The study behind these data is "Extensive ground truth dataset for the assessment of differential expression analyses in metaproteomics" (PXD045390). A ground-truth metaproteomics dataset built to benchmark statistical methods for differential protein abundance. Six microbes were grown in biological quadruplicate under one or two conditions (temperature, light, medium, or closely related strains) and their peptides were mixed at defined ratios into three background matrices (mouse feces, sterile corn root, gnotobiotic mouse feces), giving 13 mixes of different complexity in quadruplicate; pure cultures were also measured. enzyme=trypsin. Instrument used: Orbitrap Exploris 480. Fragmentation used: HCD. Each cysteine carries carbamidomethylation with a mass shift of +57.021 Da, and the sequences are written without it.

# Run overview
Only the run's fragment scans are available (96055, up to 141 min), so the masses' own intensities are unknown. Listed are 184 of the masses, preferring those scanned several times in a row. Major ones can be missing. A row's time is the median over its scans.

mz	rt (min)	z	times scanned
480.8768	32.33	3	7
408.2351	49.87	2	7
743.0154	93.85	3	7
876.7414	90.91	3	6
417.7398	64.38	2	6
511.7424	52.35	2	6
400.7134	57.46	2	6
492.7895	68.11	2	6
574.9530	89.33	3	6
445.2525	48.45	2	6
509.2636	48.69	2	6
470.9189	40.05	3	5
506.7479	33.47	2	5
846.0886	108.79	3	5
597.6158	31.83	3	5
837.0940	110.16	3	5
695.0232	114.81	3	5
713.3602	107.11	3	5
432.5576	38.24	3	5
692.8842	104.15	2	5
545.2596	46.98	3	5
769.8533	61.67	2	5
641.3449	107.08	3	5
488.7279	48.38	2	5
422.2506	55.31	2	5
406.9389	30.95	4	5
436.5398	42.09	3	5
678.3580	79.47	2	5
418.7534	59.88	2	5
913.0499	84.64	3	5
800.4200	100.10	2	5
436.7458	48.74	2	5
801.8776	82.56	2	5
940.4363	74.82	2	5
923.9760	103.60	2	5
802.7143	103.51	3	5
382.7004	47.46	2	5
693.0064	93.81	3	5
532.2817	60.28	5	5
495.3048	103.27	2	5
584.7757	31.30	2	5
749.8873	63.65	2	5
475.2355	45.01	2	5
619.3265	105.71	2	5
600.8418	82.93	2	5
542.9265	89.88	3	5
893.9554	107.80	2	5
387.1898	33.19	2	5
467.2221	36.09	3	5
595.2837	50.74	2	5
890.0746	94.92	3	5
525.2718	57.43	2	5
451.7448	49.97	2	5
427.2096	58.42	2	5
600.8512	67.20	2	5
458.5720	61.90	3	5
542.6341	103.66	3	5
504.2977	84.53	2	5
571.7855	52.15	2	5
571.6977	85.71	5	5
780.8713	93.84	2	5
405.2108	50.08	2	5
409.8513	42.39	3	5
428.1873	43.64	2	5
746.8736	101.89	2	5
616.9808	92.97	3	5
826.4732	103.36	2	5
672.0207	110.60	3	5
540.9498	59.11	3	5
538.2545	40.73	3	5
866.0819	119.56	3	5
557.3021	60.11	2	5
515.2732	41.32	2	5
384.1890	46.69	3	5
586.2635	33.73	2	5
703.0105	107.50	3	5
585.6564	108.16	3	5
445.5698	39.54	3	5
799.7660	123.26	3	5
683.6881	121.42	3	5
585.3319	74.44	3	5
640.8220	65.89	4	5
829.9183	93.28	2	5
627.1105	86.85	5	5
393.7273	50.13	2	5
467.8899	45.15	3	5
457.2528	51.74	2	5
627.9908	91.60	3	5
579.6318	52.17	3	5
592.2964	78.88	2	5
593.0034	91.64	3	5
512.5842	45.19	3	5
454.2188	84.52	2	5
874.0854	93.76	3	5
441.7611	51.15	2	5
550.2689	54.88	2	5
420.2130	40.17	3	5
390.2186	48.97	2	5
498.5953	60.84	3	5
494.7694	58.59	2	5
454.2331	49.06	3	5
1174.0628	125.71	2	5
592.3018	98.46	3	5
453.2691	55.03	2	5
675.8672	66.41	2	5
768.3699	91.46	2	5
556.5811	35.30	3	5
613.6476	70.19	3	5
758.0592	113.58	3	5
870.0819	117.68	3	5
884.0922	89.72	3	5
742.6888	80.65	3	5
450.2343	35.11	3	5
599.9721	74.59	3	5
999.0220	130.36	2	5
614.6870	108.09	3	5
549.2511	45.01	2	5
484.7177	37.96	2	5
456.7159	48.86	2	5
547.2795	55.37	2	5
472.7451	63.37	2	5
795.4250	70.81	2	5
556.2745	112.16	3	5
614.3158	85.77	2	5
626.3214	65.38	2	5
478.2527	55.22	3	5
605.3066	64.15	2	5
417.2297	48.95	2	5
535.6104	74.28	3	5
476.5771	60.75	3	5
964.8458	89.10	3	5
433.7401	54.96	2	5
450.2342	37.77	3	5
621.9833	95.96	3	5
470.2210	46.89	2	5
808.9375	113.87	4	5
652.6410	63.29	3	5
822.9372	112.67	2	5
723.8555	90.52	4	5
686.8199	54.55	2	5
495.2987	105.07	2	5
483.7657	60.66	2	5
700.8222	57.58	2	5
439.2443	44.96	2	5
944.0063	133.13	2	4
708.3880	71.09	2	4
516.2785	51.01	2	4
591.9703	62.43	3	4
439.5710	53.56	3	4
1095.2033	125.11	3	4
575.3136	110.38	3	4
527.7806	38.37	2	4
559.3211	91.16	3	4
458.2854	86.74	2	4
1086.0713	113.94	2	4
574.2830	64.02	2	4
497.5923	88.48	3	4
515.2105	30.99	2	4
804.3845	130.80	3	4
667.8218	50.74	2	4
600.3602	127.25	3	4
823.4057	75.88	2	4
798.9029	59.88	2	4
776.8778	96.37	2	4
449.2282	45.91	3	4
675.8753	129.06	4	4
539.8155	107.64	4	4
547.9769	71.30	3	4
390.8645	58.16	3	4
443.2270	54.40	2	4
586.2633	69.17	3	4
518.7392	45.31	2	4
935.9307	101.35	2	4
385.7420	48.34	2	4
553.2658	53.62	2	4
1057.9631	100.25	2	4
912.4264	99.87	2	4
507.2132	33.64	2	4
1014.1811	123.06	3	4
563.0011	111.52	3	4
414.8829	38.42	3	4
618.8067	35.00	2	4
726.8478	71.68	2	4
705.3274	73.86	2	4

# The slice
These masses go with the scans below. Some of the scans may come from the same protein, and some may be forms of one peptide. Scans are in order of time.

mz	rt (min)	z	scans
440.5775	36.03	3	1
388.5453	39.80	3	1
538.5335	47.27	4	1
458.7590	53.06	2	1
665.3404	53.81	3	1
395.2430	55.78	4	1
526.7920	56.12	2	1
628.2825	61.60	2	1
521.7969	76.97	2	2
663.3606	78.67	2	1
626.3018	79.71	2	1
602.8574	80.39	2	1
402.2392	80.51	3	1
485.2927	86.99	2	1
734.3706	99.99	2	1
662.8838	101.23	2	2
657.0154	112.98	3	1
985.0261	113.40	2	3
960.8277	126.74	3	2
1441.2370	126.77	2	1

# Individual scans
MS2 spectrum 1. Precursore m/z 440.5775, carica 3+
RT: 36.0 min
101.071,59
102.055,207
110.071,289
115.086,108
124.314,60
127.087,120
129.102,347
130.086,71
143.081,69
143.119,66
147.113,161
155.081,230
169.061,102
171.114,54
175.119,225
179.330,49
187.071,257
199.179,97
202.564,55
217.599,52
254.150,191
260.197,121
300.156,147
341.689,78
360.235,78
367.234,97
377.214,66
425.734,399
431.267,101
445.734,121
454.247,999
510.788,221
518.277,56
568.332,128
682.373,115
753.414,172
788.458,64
Peak assignments: 175.119 [y1 +R]; 360.235 [y3 +GK]; 568.332 [y5 +HA]; 682.373 [y6 +N]; 341.689 [y6++]; 753.414 [y7 +A]; 425.734 [y8++ +P]; 454.247 [y9++ +G]; 510.788 [y10++ +I]; 187.071 [b2 +EG]; 300.156 [b3 +I]; 445.734 [y9-NH3++]; 169.061 [b2-H2O]; 102.055 [a1]; 127.087 [internal-GP-CO]; 143.119 [internal-GI-CO]; 155.081 [internal-GP]; 171.114 [internal-GI]; 110.071 [imm. H]
Ranking:
1) EGIIGPANHAGKR [0.99]
Source protein: a variant or close relative of Cell division DNA translocase protein (RL0161, Q1MN02, Rhizobium johnstonii)

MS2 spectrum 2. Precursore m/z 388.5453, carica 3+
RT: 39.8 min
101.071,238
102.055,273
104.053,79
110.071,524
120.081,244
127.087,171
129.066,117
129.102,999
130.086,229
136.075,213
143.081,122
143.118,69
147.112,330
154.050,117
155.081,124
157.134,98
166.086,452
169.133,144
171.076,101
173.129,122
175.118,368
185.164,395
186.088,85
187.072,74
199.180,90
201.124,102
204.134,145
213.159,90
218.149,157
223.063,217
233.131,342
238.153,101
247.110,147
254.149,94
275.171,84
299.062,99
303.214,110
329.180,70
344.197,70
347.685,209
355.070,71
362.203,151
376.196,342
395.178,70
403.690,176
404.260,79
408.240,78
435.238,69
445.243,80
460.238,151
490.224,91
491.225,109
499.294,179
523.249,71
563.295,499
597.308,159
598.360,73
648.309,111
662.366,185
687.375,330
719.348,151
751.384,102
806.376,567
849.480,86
Against scan 1, the neutral mass is about 156.10 Da lighter. Recurring here: scan 1's b2. Moved by the same mass, divided by the ion's charge: that scan's y3 to 204.134 (y2 here), y7 to 597.308 (y6 here), y8++ to 347.685 (y7++ here), y9++ to 376.196 (y8++ here).
Peak assignments: 147.112 [y1 +K]; 204.134 [y2 +G]; 275.171 [y3 +A]; 597.308 [y6 +ANH]; 347.685 [y7++ +P]; 751.384 [y8 +G]; 376.196 [y8++]; 187.072 [b2 +EG]; 129.102 [y1-H2O]; 130.086 [y1-NH3]; 102.055 [a1]; 110.071 [imm. H]
Ranking:
1) EGIIGPANHAGK [0.99]
Source protein: a variant or close relative of Cell division DNA translocase protein (RL0161, Q1MN02, Rhizobium johnstonii)

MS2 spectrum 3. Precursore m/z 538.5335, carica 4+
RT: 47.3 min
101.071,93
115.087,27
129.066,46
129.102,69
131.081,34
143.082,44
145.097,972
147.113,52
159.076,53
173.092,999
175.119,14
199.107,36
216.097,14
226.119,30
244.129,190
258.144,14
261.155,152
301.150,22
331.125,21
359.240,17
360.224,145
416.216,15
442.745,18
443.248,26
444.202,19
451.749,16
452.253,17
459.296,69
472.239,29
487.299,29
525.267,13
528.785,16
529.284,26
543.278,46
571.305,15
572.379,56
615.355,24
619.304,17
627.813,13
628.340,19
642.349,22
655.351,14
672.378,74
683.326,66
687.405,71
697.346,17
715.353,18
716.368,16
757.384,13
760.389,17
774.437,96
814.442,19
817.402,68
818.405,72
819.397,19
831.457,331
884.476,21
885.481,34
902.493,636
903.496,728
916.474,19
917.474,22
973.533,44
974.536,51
Peak assignments: 175.119 [y1 +R]; 359.240 [y3 +AI]; 487.299 [y4 +Q]; 615.355 [y5 +Q]; 672.378 [y6 +G]; 619.304 [b11++]; 683.326 [b12++ +Q]; 655.351 [y6-NH3]; 902.493 [b8-H2O]; 451.749 [b8-H2O++]; 331.125 [internal-DSQ]; 101.071 [imm. Q]; 452.253 [b8-H2O++ iso1]; 903.496 [b8-H2O iso1]
Ranking:
1) RAPNEPVRDDSQIGQQAIR via the M+1 peak [0.90]
Source protein: Cell division DNA translocase protein (RL0161, Q1MN02, Rhizobium johnstonii)

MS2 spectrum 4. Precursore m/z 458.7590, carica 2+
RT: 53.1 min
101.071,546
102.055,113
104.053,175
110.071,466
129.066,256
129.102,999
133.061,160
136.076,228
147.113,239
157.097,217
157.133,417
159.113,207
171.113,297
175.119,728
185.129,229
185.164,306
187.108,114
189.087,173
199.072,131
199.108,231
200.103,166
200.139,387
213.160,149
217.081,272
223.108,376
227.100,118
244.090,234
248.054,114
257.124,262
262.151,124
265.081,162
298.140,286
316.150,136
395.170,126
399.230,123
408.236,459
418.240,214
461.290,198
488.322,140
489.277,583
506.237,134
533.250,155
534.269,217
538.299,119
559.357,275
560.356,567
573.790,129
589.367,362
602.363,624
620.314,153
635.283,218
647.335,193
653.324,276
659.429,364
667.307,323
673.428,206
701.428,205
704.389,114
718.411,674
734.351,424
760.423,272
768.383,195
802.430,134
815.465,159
Peak assignments: 175.119 [y1 +R]; 262.151 [y2 +S]; 488.322 [y4 +LI]; 589.367 [y5 +T]; 718.411 [y6 +E]; 815.465 [y7 +P]; 408.236 [y7++]; 199.108 [b2 +TP]; 399.230 [y7-H2O++]; 171.113 [a2]; 102.055 [imm. E]
Ranking:
1) TPETLISR [0.99]
Source protein: Cell division DNA translocase protein (RL0161, Q1MN02, Rhizobium johnstonii)

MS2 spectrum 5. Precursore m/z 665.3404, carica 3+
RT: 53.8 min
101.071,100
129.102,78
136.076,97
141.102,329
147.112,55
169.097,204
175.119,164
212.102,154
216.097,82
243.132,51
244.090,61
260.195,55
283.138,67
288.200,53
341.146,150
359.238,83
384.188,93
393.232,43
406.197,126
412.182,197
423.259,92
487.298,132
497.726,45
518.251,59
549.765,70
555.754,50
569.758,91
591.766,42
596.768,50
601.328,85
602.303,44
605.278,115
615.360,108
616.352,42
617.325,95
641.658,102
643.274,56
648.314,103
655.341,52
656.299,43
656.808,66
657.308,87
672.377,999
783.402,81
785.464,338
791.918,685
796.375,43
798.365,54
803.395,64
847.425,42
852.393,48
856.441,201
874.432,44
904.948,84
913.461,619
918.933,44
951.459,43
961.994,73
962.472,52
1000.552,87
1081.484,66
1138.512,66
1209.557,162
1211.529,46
Peak assignments: 175.119 [y1 +R]; 288.200 [y2 +I]; 359.238 [y3 +A]; 487.298 [y4 +Q]; 615.360 [y5 +Q]; 672.377 [y6 +G]; 785.464 [y7 +I]; 393.232 [y7++]; 1000.552 [y9 +SQ]; 791.918 [y14++]; 856.441 [y15++ +E]; 913.461 [y16++ +N]; 961.994 [y17++ +P]; 641.658 [y17+++]; 169.097 [b2 +AP]; 283.138 [b3 +N]; 412.182 [b4 +E]; 497.726 [b9++]; 1081.484 [b10 +S]; 1209.557 [b11 +Q]; 605.278 [b11++]; 655.341 [y6-NH3]; 783.402 [y14-NH3++]; 847.425 [y15-H2O++]; 904.948 [y16-NH3++]; 596.768 [b11-NH3++]; 141.102 [a2]; 384.188 [a4]; 212.102 [internal-PN]; 216.097 [internal-SQ]; 244.090 [internal-NE]; 341.146 [internal-PNE]; 101.071 [imm. Q]
Ranking:
1) APNEPVRDDSQIGQQAIR [0.99]
Source protein: Cell division DNA translocase protein (RL0161, Q1MN02, Rhizobium johnstonii)

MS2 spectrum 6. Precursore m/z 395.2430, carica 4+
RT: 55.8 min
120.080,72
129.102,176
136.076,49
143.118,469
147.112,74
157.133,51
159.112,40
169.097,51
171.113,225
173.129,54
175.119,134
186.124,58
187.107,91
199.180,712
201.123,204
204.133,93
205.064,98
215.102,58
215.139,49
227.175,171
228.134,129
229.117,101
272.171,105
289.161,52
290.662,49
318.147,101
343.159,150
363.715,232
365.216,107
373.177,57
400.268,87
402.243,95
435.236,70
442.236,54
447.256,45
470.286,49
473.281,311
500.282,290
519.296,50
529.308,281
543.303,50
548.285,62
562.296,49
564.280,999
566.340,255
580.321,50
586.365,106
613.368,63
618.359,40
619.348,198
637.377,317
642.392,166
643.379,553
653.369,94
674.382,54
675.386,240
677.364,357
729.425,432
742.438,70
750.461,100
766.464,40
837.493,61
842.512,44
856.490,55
Peak assignments: 175.119 [y1 +R]; 272.171 [y2 +P]; 400.268 [y3 +K]; 529.308 [y4 +E]; 642.392 [y5 +L]; 729.425 [y6 +S]; 365.216 [y6++]; 842.512 [y7 +I]; 171.113 [b2 +VA]; 143.118 [a2]
Ranking:
1) VAVRPAAAISLEKPR [0.99]
Source protein: Cell division DNA translocase protein (RL0161, Q1MN02, Rhizobium johnstonii)

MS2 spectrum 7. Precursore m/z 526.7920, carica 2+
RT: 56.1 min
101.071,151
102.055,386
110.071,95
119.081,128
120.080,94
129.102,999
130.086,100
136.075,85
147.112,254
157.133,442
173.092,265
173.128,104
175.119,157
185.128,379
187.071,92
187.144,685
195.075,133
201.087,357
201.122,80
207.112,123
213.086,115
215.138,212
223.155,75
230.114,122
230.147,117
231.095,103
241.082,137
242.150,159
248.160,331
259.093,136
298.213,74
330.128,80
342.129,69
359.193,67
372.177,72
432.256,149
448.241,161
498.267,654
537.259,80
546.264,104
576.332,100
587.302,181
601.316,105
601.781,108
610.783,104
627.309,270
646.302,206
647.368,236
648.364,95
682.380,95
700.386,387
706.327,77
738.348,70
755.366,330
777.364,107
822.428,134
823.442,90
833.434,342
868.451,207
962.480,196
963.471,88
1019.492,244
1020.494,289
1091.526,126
Peak assignments: 175.119 [y1 +R]; 498.267 [y4 +PPE]; 627.309 [y5 +E]; 755.366 [y6 +Q]; 868.451 [y7 +L]; 185.128 [b2 +AL]; 298.213 [b3 +L]; 157.133 [a2]; 101.071 [imm. Q]; 102.055 [imm. E]
Ranking:
1) ALLQEPPER [0.99]
Source protein: Cell division DNA translocase protein (RL0161, Q1MN02, Rhizobium johnstonii)
Probably mixed in: VTKEELLAEEEGEAKAETK (4+, m/z 526.77): 147.112 [y1]; 201.122 [b2]; 248.160 [y2]; 448.241 [y4]; 576.332 [y5]; 587.302 [b5]; 647.368 [y6]; 700.386 [b6]; 833.434 [y8]; 962.480 [y9]; 1091.526 [y10]

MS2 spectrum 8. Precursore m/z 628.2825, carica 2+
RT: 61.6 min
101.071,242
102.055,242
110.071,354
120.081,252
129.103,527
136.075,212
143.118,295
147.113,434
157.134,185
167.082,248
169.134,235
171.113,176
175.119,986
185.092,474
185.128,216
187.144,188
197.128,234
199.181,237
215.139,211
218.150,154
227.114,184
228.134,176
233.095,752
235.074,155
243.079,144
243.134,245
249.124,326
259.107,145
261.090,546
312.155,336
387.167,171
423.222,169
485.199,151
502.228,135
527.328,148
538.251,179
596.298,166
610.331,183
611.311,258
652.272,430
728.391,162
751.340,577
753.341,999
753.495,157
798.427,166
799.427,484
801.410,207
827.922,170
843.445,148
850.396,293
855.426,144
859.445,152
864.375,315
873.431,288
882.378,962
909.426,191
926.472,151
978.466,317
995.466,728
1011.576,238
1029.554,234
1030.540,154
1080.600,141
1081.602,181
Peak assignments: 147.113 [y1 +K]; 423.222 [y3 +FE]; 538.251 [y4 +D]; 753.341 [y6 +SQ]; 882.378 [y7 +E]; 995.466 [y8 +I]; 261.090 [b2 +EM]; 129.103 [y1-H2O]; 864.375 [y7-H2O]; 243.079 [b2-H2O]; 102.055 [a1]; 233.095 [a2]; 101.071 [imm. Q]; 120.081 [imm. F]
Ranking:
1) EMIESQDFEK [0.99]
Source protein: Cell division DNA translocase protein (RL0161, Q1MN02, Rhizobium johnstonii)
Probably mixed in: SREELIAPALR (2+, m/z 627.86): 175.119 [y1]; 502.228 [b4]; 527.328 [y5]; 728.391 [b6]; 753.495 [y7]; 799.427 [b7]; 1011.576 [y9]; 1080.600 [b10]

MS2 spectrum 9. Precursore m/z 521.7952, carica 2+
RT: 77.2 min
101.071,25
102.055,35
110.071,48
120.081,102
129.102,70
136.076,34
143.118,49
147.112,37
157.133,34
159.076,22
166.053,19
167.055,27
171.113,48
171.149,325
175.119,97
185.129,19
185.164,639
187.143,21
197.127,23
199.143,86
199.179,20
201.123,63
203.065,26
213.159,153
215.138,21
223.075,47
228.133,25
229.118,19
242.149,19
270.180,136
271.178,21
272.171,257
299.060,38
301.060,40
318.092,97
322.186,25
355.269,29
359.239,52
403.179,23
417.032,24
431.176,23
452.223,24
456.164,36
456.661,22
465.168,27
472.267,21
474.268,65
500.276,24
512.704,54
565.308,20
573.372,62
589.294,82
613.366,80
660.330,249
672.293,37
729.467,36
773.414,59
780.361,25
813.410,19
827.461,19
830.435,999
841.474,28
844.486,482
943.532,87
Peak assignments: 175.119 [y1 +R]; 359.239 [y3 +IA]; 474.268 [y4 +D]; 589.294 [y5 +D]; 660.330 [y6 +A]; 773.414 [y7 +L]; 830.435 [y8 +G]; 472.267 [y9++ +I]; 213.159 [b2 +VI]; 270.180 [b3 +G]; 813.410 [y8-NH3]; 185.164 [a2]; 143.118 [internal-IG-CO]; 157.133 [internal-LA-CO]; 171.113 [internal-IG]; 185.129 [internal-LA]; 201.123 [internal-DI-CO]; 229.118 [internal-DI]; 242.149 [internal-GLA]
Ranking:
1) VIGLADDIAR [0.99]
Source protein: Cell division DNA translocase protein (RL0161, Q1MN02, Rhizobium johnstonii)
Probably mixed in: SDDILLDPR (2+, m/z 522.27): 203.065 [b2]; 272.171 [y2]; 318.092 [b3]; 431.176 [b4]; 613.366 [y5]; 841.474 [y7]

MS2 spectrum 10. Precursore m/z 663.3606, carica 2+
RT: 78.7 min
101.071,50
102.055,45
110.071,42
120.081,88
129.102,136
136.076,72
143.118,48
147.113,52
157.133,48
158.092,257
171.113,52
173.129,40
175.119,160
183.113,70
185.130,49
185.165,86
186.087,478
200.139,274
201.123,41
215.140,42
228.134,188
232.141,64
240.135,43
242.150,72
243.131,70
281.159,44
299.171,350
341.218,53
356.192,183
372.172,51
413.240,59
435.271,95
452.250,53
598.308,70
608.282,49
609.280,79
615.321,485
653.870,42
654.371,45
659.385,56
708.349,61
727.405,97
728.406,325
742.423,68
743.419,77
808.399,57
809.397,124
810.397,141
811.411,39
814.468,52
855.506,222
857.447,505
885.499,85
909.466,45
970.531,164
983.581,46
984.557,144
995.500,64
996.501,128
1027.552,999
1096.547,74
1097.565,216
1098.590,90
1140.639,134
Peak assignments: 175.119 [y1 +R]; 615.321 [y5]; 728.406 [y6 +L]; 857.447 [y7 +E]; 970.531 [y8 +I]; 1027.552 [y9 +G]; 1140.639 [y10 +I]; 186.087 [b2 +NA]; 299.171 [b3 +I]; 356.192 [b4 +G]; 281.159 [b3-H2O]; 452.250 [b5-NH3]; 158.092 [a2]; 143.118 [internal-IG-CO]; 157.133 [internal-AI-CO]; 171.113 [internal-IG]; 185.130 [internal-AI]; 215.140 [internal-IE-CO]; 242.150 [internal-AIG]; 243.131 [internal-IE]; 413.240 [internal-IGIE]; 101.071 [imm. Q]; 102.055 [imm. E]
Ranking:
1) NAIGIELPNQTR [0.99]
Source protein: a variant or close relative of Cell division DNA translocase protein (RL0161, Q1MN02, Rhizobium johnstonii)

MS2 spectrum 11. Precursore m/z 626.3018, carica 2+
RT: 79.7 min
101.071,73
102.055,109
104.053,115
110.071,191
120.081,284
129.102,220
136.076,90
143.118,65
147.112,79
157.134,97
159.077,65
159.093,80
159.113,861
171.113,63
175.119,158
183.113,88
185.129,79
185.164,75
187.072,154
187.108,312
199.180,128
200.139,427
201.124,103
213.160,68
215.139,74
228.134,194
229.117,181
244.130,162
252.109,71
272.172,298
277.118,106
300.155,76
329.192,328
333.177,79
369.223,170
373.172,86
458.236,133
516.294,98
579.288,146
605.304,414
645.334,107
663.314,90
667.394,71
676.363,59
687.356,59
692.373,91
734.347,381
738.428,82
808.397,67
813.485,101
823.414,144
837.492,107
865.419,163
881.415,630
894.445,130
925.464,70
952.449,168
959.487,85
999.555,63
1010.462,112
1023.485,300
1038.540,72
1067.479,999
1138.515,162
Peak assignments: 175.119 [y1 +R]; 272.172 [y2 +P]; 369.223 [y3 +P]; 516.294 [y4 +F]; 645.334 [y5 +E]; 808.397 [y6 +Y]; 865.419 [y7 +G]; 952.449 [y8 +S]; 1023.485 [y9 +A]; 1138.515 [y10 +D]; 229.117 [b2 +ID]; 300.155 [b3 +A]; 201.124 [a2]; 102.055 [imm. E]; 120.081 [imm. F]; 136.076 [imm. Y]
Ranking:
1) IDASGYEFPPR [0.99]
Source protein: Cell division DNA translocase protein (RL0161, Q1MN02, Rhizobium johnstonii)
Probably mixed in: SVGEFEFEPGR (2+, m/z 627.29): 187.108 [b2]; 244.130 [b3]; 329.192 [y3]; 373.172 [b4]; 458.236 [y4]; 605.304 [y5]; 734.347 [y6]; 881.415 [y7]; 1010.462 [y8]; 1067.479 [y9]

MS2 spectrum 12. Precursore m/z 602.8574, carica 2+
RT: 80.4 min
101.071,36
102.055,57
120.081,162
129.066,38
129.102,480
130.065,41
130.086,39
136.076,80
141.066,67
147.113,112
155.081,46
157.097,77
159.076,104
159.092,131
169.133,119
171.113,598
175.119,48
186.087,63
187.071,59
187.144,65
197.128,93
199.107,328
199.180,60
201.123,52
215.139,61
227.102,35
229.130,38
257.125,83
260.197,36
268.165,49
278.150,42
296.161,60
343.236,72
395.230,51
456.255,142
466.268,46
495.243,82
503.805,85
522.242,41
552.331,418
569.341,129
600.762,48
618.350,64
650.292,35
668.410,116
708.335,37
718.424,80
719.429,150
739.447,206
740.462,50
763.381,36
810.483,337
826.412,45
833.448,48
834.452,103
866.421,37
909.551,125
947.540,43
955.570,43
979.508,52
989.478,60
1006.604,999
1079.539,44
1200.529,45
Peak assignments: 175.119 [y1 +R]; 456.255 [y4 +PSP]; 569.341 [y5 +L]; 668.410 [y6 +V]; 739.447 [y7 +A]; 810.483 [y8 +A]; 909.551 [y9 +V]; 1006.604 [y10 +P]; 503.805 [y10++]; 552.331 [y11++ +P]; 199.107 [b2 +TP]; 296.161 [b3 +P]; 395.230 [b4 +V]; 466.268 [b5 +A]; 278.150 [b3-H2O]; 171.113 [a2]; 268.165 [a3]; 169.133 [internal-PV-CO]; 197.128 [internal-PV]
Ranking:
1) TPPVAAVLPSPR [0.99]
Source protein: Cell division DNA translocase protein (RL0161, Q1MN02, Rhizobium johnstonii)

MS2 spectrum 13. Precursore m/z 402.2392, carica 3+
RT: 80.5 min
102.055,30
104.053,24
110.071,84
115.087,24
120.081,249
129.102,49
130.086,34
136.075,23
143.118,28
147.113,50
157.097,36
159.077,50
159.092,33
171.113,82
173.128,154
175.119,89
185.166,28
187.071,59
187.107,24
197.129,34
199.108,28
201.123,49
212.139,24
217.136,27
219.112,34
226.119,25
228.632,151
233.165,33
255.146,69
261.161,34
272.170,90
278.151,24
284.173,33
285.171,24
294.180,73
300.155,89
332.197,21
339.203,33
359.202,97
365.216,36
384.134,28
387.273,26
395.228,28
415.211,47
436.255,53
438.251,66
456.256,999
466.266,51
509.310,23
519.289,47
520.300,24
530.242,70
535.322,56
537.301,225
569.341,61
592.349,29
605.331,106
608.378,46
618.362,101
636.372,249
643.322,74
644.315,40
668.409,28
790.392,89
The same neutral mass as scan 12, at another charge and at about the same time. The peaks in common include scan 12's b2, b4, b5, y1, y4, y5 and y6.
Peak assignments: 175.119 [y1 +R]; 272.170 [y2 +P]; 359.202 [y3 +S]; 456.256 [y4 +P]; 228.632 [y4++]; 569.341 [y5 +L]; 285.171 [y5++]; 668.409 [y6 +V]; 199.108 [b2 +TP]; 395.228 [b4 +PV]; 466.266 [b5 +A]; 537.301 [b6 +A]; 636.372 [b7 +V]; 255.146 [y2-NH3]; 438.251 [y4-H2O]; 278.151 [b3-H2O]; 519.289 [b6-H2O]; 618.362 [b7-H2O]; 171.113 [a2]; 509.310 [a6]; 608.378 [a7]; 197.129 [internal-PV]; 294.180 [internal-PPV]; 339.203 [internal-PVAA]; 365.216 [internal-PPVA]; 436.255 [internal-PPVAA]; 535.322 [internal-PPVAAV]
Ranking:
1) TPPVAAVLPSPR [0.99]
Source protein: Cell division DNA translocase protein (RL0161, Q1MN02, Rhizobium johnstonii)
Probably mixed in: IGEIFIDMHK (3+, m/z 401.55): 147.113 [y1]; 284.173 [y2]; 300.155 [b3]; 415.211 [y3]; 530.242 [y4]; 643.322 [y5]; 790.392 [y6]

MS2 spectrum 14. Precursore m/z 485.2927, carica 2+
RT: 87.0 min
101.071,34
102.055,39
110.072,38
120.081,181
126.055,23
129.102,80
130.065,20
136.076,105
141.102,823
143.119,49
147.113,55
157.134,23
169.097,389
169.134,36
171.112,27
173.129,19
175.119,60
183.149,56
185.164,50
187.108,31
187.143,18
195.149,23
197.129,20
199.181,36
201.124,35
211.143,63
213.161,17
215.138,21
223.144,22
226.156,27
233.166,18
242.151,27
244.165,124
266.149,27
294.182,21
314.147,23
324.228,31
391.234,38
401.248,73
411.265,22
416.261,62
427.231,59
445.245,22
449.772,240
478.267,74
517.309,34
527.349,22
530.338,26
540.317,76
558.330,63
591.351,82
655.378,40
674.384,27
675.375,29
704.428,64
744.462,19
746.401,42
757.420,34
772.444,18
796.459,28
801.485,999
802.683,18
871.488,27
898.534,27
Peak assignments: 147.113 [y1 +K]; 244.165 [y2 +P]; 391.234 [y3 +F]; 478.267 [y4 +S]; 591.351 [y5 +I]; 704.428 [y6 +L]; 801.485 [y7 +P]; 401.248 [y7++]; 898.534 [y8 +P]; 449.772 [y8++]; 169.097 [b2 +AP]; 266.149 [b3 +P]; 129.102 [y1-H2O]; 226.156 [y2-H2O]; 141.102 [a2]; 173.129 [internal-IS-CO]; 183.149 [internal-PL-CO]; 201.124 [internal-IS]; 211.143 [internal-PL]; 324.228 [internal-PLI]; 445.245 [internal-ISFP]; 558.330 [internal-PLISF]; 655.378 [internal-PPLISF]; 120.081 [imm. F]
Ranking:
1) APPLISFPK [0.99]
Source protein: Cell division DNA translocase protein (RL0161, Q1MN02, Rhizobium johnstonii)

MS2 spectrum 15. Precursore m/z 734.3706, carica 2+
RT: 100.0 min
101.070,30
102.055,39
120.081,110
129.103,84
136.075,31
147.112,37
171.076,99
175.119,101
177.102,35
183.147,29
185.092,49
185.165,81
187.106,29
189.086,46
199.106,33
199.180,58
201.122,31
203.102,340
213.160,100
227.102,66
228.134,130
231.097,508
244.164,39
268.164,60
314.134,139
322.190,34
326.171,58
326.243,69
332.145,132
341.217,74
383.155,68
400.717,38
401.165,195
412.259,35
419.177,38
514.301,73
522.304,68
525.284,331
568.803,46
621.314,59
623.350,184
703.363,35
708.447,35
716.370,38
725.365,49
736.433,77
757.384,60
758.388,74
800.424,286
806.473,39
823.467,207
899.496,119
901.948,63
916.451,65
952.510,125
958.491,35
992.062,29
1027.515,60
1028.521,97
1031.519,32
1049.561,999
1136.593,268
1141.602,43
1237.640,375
Peak assignments: 175.119 [y1 +R]; 322.190 [y2 +F]; 522.304 [y4 +SL]; 623.350 [y5 +T]; 736.433 [y6 +I]; 823.467 [y7 +S]; 952.510 [y8 +E]; 1049.561 [y9 +P]; 525.284 [y9++]; 1136.593 [y10 +S]; 568.803 [y10++]; 1237.640 [y11 +T]; 231.097 [b2 +TE]; 332.145 [b3 +T]; 419.177 [b4 +S]; 314.134 [b3-H2O]; 401.165 [b4-H2O]; 203.102 [a2]; 725.365 [prec-H2O++]; 171.076 [internal-TS-H2O]; 185.092 [internal-SP]; 189.086 [internal-TS]; 199.106 [internal-PE-CO]; 201.122 [internal-SI]; 227.102 [internal-PE]; 102.055 [imm. E]; 120.081 [imm. F]
Ranking:
1) TETSPESITSLFR [0.99]
Source protein: Cell division DNA translocase protein (RL0161, Q1MN02, Rhizobium johnstonii)
Probably mixed in: VILIGNVGADPEIR (2+, m/z 733.42): 213.160 [b2]; 326.243 [b3]; 514.301 [y4]; 757.384 [y7]; 1027.515 [y10]

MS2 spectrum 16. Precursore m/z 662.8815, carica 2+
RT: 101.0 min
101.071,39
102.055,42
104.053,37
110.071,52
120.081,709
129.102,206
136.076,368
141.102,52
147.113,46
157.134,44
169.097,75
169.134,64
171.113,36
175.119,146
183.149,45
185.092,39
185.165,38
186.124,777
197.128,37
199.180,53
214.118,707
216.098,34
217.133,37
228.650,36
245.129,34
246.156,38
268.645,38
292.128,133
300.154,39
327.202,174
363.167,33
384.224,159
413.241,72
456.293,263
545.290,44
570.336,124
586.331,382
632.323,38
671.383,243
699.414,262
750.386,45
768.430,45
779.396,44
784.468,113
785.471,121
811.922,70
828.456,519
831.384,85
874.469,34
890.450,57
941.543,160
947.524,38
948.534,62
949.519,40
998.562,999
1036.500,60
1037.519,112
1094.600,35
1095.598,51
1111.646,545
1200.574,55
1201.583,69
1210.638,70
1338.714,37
Peak assignments: 175.119 [y1 +R]; 586.331 [y5]; 699.414 [y6 +L]; 828.456 [y7 +E]; 941.543 [y8 +I]; 998.562 [y9 +G]; 1111.646 [y10 +I]; 214.118 [b2 +NV]; 327.202 [b3 +I]; 384.224 [b4 +G]; 186.124 [a2]; 171.113 [internal-IG]; 300.154 [internal-GIE]; 413.241 [internal-IGIE]; 102.055 [imm. E]
Ranking:
1) NVIGIELPNVTR [0.99]
Source protein: Cell division DNA translocase protein (RL0161, Q1MN02, Rhizobium johnstonii)
Probably mixed in: SGFASPVKDFYLTNPIAR (3+, m/z 661.68): 246.156 [y2]; 292.128 [b3]; 363.167 [b4]; 456.293 [y4]; 570.336 [y5]; 671.383 [y6]; 784.468 [y7]; 947.524 [y8]; 1094.600 [y9]

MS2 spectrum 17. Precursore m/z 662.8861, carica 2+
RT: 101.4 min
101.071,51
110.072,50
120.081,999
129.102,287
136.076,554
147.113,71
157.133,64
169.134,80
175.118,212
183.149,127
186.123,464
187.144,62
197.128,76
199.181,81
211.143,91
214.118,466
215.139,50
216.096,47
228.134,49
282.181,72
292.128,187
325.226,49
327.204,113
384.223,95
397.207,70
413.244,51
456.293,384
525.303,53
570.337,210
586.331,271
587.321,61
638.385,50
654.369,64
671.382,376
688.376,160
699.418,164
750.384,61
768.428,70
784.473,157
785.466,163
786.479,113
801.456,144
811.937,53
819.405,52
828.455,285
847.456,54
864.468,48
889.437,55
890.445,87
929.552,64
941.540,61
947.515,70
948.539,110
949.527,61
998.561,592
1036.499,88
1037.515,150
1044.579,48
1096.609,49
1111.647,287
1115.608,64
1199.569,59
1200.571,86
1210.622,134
Same precursor as scan 16 and at about the same time. Recurring here: that scan's b4, y1, y5, y6, y7, y8, y9 and y10.
Peak assignments: 175.118 [y1 +R]; 586.331 [y5]; 699.418 [y6 +L]; 828.455 [y7 +E]; 941.540 [y8 +I]; 998.561 [y9 +G]; 1111.647 [y10 +I]; 214.118 [b2 +NV]; 327.204 [b3 +I]; 384.223 [b4 +G]; 186.123 [a2]; 654.369 [prec-NH3++]
Ranking:
1) NVIGIELPNVTR [0.99]
Source protein: Cell division DNA translocase protein (RL0161, Q1MN02, Rhizobium johnstonii)
Probably mixed in: SGFASPVKDFYLTNPIAR (3+, m/z 661.68): 292.128 [b3]; 456.293 [y4]; 570.337 [y5]; 671.382 [y6]; 889.437 [b9]; 1199.569 [b11]

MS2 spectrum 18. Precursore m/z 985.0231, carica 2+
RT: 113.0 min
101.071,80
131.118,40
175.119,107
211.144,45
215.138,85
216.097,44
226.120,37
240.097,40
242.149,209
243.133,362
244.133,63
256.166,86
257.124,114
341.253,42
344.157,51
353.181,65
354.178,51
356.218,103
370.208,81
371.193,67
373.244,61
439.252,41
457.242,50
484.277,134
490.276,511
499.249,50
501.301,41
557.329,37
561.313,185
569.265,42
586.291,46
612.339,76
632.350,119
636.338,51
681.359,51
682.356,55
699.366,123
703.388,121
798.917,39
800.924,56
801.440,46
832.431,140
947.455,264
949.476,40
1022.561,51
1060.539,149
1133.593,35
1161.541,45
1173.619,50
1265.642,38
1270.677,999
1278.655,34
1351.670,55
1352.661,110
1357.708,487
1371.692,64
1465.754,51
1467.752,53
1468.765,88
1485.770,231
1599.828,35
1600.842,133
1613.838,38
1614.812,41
Peak assignments: 175.119 [y1 +R]; 490.276 [y4 +PAF]; 561.313 [y5 +A]; 632.350 [y6 +A]; 703.388 [y7 +A]; 832.431 [y8 +E]; 947.455 [y9 +D]; 1060.539 [y10 +L]; 1173.619 [y11 +L]; 1270.677 [y12 +P]; 1357.708 [y13 +S]; 1485.770 [y14 +Q]; 1613.838 [y15 +Q]; 243.133 [b2 +IE]; 356.218 [b3 +L]; 484.277 [b4 +Q]; 612.339 [b5 +Q]; 699.366 [b6 +S]; 1467.752 [y14-H2O]; 681.359 [b6-H2O]; 215.138 [a2]; 211.144 [internal-PL]; 216.097 [internal-QS]; 242.149 [internal-LQ]; 257.124 [internal-QQ]; 344.157 [internal-QQS]; 353.181 [internal-ELQ-H2O]; 370.208 [internal-LQQ]; 371.193 [internal-ELQ]; 439.252 [internal-PLLD]; 457.242 [internal-LQQS]; 499.249 [internal-ELQQ]; 101.071 [imm. Q]; 1468.765 [y14-H2O iso1]
Ranking:
1) IELQQSPLLDEAAAPAFR [0.99]
Source protein: Cell division DNA translocase protein (RL0161, Q1MN02, Rhizobium johnstonii)

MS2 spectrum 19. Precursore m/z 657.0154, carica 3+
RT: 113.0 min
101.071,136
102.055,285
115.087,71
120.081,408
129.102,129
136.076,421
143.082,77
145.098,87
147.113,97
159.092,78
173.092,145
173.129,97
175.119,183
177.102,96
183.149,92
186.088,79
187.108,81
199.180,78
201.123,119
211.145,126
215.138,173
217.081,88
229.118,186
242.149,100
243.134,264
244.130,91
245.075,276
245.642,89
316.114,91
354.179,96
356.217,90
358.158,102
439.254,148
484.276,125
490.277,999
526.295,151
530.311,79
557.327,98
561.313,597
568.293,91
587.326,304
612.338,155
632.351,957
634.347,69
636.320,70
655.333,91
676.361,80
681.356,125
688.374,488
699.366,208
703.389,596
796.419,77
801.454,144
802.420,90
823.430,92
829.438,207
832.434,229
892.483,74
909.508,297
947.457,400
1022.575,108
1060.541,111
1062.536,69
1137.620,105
The same neutral mass as scan 18, in a different charge state and at about the same time. Recurring here: that scan's y1, y4, y5, y6, y7, y8, y9 and y10.
Peak assignments: 175.119 [y1 +R]; 490.277 [y4 +PAF]; 245.642 [y4++]; 561.313 [y5 +A]; 632.351 [y6 +A]; 703.389 [y7 +A]; 832.434 [y8 +E]; 947.457 [y9 +D]; 1060.541 [y10 +L]; 243.134 [b2 +IE]; 356.217 [b3 +L]; 484.276 [b4 +Q]; 612.338 [b5 +Q]; 699.366 [b6 +S]; 796.419 [b7 +P]; 909.508 [b8 +L]; 1137.620 [b10 +LD]; 681.356 [b6-H2O]; 892.483 [b8-NH3]; 215.138 [a2]; 115.087 [internal-AA-CO]; 143.082 [internal-AA]; 183.149 [internal-PL-CO]; 201.123 [internal-LD-CO]; 211.145 [internal-PL]; 217.081 [internal-DE-CO]; 229.118 [internal-LD]; 242.149 [internal-LQ]; 245.075 [internal-DE]; 316.114 [internal-DEA]; 358.158 [internal-LDE]; 439.254 [internal-PLLD]; 568.293 [internal-PLLDE]; 101.071 [imm. Q]; 102.055 [imm. E]; 120.081 [imm. F]
Ranking:
1) IELQQSPLLDEAAAPAFR [0.99]
Source protein: Cell division DNA translocase protein (RL0161, Q1MN02, Rhizobium johnstonii)

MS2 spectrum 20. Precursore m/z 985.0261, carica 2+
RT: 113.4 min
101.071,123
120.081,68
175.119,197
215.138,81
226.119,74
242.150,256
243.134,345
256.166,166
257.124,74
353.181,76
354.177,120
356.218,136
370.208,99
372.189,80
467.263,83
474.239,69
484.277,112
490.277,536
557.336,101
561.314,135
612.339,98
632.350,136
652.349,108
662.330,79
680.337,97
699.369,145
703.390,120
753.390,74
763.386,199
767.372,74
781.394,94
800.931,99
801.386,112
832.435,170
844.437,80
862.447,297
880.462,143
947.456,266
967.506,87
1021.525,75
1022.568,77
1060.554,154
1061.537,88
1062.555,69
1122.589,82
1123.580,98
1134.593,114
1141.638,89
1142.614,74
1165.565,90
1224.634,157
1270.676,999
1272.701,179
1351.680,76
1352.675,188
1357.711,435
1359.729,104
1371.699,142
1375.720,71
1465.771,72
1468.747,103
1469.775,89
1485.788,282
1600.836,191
Same precursor as scan 18 and at about the same time. Recurring here: that scan's y6, y7, y8, y9, y10, y12, y13 and y14.
Peak assignments: 175.119 [y1 +R]; 490.277 [y4 +PAF]; 561.314 [y5 +A]; 632.350 [y6 +A]; 703.390 [y7 +A]; 832.435 [y8 +E]; 947.456 [y9 +D]; 474.239 [y9++]; 1060.554 [y10 +L]; 1270.676 [y12 +PL]; 1357.711 [y13 +S]; 1485.788 [y14 +Q]; 243.134 [b2 +IE]; 356.218 [b3 +L]; 484.277 [b4 +Q]; 612.339 [b5 +Q]; 699.369 [b6 +S]; 1468.747 [y14-NH3]; 215.138 [a2]; 242.150 [internal-LQ]; 257.124 [internal-QQ]; 370.208 [internal-LQQ]; 101.071 [imm. Q]; 120.081 [imm. F]
Ranking:
1) IELQQSPLLDEAAAPAFR [0.99]
Source protein: Cell division DNA translocase protein (RL0161, Q1MN02, Rhizobium johnstonii)

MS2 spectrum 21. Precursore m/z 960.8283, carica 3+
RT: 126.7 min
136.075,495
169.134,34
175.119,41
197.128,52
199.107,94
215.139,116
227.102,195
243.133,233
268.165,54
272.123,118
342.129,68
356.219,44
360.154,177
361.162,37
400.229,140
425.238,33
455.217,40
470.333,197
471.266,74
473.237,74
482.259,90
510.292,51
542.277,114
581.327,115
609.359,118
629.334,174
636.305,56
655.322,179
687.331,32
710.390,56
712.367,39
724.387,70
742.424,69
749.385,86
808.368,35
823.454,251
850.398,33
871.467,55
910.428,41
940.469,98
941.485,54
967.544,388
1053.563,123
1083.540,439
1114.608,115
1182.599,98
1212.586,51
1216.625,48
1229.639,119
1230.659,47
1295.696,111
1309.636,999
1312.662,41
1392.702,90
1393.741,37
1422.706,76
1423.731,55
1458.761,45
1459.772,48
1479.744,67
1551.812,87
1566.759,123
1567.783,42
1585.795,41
Peak assignments: 175.119 [y1 +R]; 400.229 [y3 +PQ]; 471.266 [y4 +A]; 629.334 [y6 +SA]; 742.424 [y7 +I]; 871.467 [y8 +E]; 1083.540 [y10 +PD]; 542.277 [y10++]; 1212.586 [y11 +E]; 1309.636 [y12 +P]; 655.322 [y12++]; 1422.706 [y13 +L]; 1585.795 [y14 +Y]; 243.133 [b2 +IE]; 510.292 [b5 +PVA]; 609.359 [b6 +V]; 724.387 [b7 +D]; 823.454 [b8 +V]; 1182.599 [b11 +PFD]; 1295.696 [b12 +I]; 1458.761 [b13 +Y]; 1567.783 [y14-H2O]; 215.139 [a2]; 169.134 [internal-PV-CO]; 197.128 [internal-PV]; 199.107 [internal-EP-CO]; 227.102 [internal-EP]; 268.165 [internal-PVA]; 342.129 [internal-EPD]; 360.154 [internal-PFD]; 455.217 [internal-PDEI]; 473.237 [internal-PFDI]; 482.259 [internal-PVAVD]; 581.327 [internal-PVAVDV]; 636.305 [internal-PFDIY]; 749.385 [internal-PFDIYL]; 136.075 [imm. Y]; 1459.772 [b13 iso1]
Ranking:
1) IEPVAVDVPFDIYLPEPDEISAAPQR [0.99]
Source protein: Cell division DNA translocase protein (RL0161, Q1MN02, Rhizobium johnstonii)
Probably mixed in: ELLSSYDFPGDDIPIIK (2+, m/z 961.49): 356.219 [b3]; 470.333 [y4]; 808.368 [b7]; 967.544 [y9]; 1114.608 [y10]; 1229.639 [y11]; 1392.702 [y12]; 1479.744 [y13]; 1566.759 [y14]

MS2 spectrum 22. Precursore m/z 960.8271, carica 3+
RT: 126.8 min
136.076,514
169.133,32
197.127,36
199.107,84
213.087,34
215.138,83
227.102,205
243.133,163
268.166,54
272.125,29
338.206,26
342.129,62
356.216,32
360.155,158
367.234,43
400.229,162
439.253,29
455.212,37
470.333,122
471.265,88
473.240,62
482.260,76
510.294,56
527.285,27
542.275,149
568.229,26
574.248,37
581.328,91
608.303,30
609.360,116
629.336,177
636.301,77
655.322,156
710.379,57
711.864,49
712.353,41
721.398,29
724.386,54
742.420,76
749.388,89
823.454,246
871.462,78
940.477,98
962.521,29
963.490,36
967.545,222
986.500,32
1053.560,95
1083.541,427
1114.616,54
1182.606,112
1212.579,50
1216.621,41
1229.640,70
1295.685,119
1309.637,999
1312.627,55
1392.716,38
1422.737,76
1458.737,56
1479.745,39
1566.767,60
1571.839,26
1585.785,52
The same precursor as scan 21 and at about the same time. Recurring here: that scan's y7, y8, y10, y10++, y11, y12, y12++ and y14.
Peak assignments: 400.229 [y3 +PQR]; 471.265 [y4 +A]; 629.336 [y6 +SA]; 742.420 [y7 +I]; 871.462 [y8 +E]; 1083.541 [y10 +PD]; 542.275 [y10++]; 1212.579 [y11 +E]; 1309.637 [y12 +P]; 655.322 [y12++]; 711.864 [y13++ +L]; 1585.785 [y14 +Y]; 243.133 [b2 +IE]; 439.253 [b4 +PV]; 510.294 [b5 +A]; 609.360 [b6 +V]; 724.386 [b7 +D]; 823.454 [b8 +V]; 1182.606 [b11 +PFD]; 1295.685 [b12 +I]; 1458.737 [b13 +Y]; 1571.839 [b14 +L]; 215.138 [a2]; 169.133 [internal-PV-CO]; 197.127 [internal-PV]; 199.107 [internal-EP-CO]; 213.087 [internal-PD]; 227.102 [internal-EP]; 268.166 [internal-PVA]; 342.129 [internal-EPD]; 360.155 [internal-PFD]; 367.234 [internal-PVAV]; 455.212 [internal-PDEI]; 473.240 [internal-PFDI]; 482.260 [internal-PVAVD]; 581.328 [internal-PVAVDV]; 636.301 [internal-PFDIY]; 749.388 [internal-PFDIYL]; 136.076 [imm. Y]
Ranking:
1) IEPVAVDVPFDIYLPEPDEISAAPQR [0.99]
Source protein: Cell division DNA translocase protein (RL0161, Q1MN02, Rhizobium johnstonii)
Probably mixed in: ELLSSYDFPGDDIPIIK (2+, m/z 961.49): 356.216 [b3]; 470.333 [y4]; 967.545 [y9]; 1114.616 [y10]; 1229.640 [y11]; 1566.767 [y14]

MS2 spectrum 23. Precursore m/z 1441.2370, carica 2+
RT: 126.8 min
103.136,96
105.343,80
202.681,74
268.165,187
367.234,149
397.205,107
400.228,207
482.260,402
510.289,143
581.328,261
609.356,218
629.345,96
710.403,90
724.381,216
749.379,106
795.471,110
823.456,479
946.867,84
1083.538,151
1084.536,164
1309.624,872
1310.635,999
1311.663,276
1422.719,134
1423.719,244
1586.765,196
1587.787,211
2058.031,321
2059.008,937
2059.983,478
Peak assignments: 400.228 [y3 +PQR]; 629.345 [y6 +SAA]; 1083.538 [y10]; 1309.624 [y12 +PE]; 1422.719 [y13 +L]; 2058.031 [y18]; 510.289 [b5]; 609.356 [b6 +V]; 724.381 [b7 +D]; 823.456 [b8 +V]; 268.165 [internal-PVA]; 367.234 [internal-PVAV]; 397.205 [internal-EPVA]; 482.260 [internal-PVAVD]; 581.328 [internal-PVAVDV]; 749.379 [internal-PFDIYL]; 1084.536 [y10 iso1]; 1310.635 [y12 iso1]; 1423.719 [y13 iso1]
Ranking:
1) IEPVAVDVPFDIYLPEPDEISAAPQR via the M+1 peak [0.60]
2) IEPVAVDVPFDIYLPEPEEISAAPDR [0.30]
Different peptides fit this precursor.
Source protein: Cell division DNA translocase protein (RL0161, Q1MN02, Rhizobium johnstonii), if the peptide is right

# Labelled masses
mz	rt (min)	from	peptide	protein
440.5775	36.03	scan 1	EGIIGPANHAGKR	a variant or close relative of Cell division DNA translocase protein (Q1MN02)
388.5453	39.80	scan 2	EGIIGPANHAGK	a variant or close relative of Cell division DNA translocase protein (Q1MN02)
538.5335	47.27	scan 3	RAPNEPVRDDSQIGQQAIR via the M+1 peak	Cell division DNA translocase protein (Q1MN02)
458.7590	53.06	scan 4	TPETLISR	Cell division DNA translocase protein (Q1MN02)
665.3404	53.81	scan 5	APNEPVRDDSQIGQQAIR	Cell division DNA translocase protein (Q1MN02)
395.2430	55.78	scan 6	VAVRPAAAISLEKPR	Cell division DNA translocase protein (Q1MN02)
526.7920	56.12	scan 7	ALLQEPPER	Cell division DNA translocase protein (Q1MN02)
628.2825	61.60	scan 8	EMIESQDFEK	Cell division DNA translocase protein (Q1MN02)
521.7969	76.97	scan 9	VIGLADDIAR	Cell division DNA translocase protein (Q1MN02)
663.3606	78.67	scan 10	NAIGIELPNQTR	a variant or close relative of Cell division DNA translocase protein (Q1MN02)
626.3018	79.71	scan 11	IDASGYEFPPR	Cell division DNA translocase protein (Q1MN02)
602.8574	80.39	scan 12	TPPVAAVLPSPR	Cell division DNA translocase protein (Q1MN02)
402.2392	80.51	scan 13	TPPVAAVLPSPR	Cell division DNA translocase protein (Q1MN02)
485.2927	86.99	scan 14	APPLISFPK	Cell division DNA translocase protein (Q1MN02)
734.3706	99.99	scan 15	TETSPESITSLFR	Cell division DNA translocase protein (Q1MN02)
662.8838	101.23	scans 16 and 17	NVIGIELPNVTR	Cell division DNA translocase protein (Q1MN02)
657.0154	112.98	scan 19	IELQQSPLLDEAAAPAFR	Cell division DNA translocase protein (Q1MN02)
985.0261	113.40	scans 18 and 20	IELQQSPLLDEAAAPAFR	Cell division DNA translocase protein (Q1MN02)
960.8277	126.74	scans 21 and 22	IEPVAVDVPFDIYLPEPDEISAAPQR	Cell division DNA translocase protein (Q1MN02)
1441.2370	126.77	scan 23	IEPVAVDVPFDIYLPEPDEISAAPQR via the M+1 peak (uncertain)	Cell division DNA translocase protein (Q1MN02), if the peptide is right

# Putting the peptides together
- Scans 1, 2, 3, 4, 5, 6, 7, 8, 9, 10, 11, 12, 13, 14, 15, 16, 17, 18, 19, 20, 21 and 22: 17 peptides of Cell division DNA translocase protein (RL0161, Q1MN02, Rhizobium johnstonii) or of its close relatives. Scan 23 may belong here too.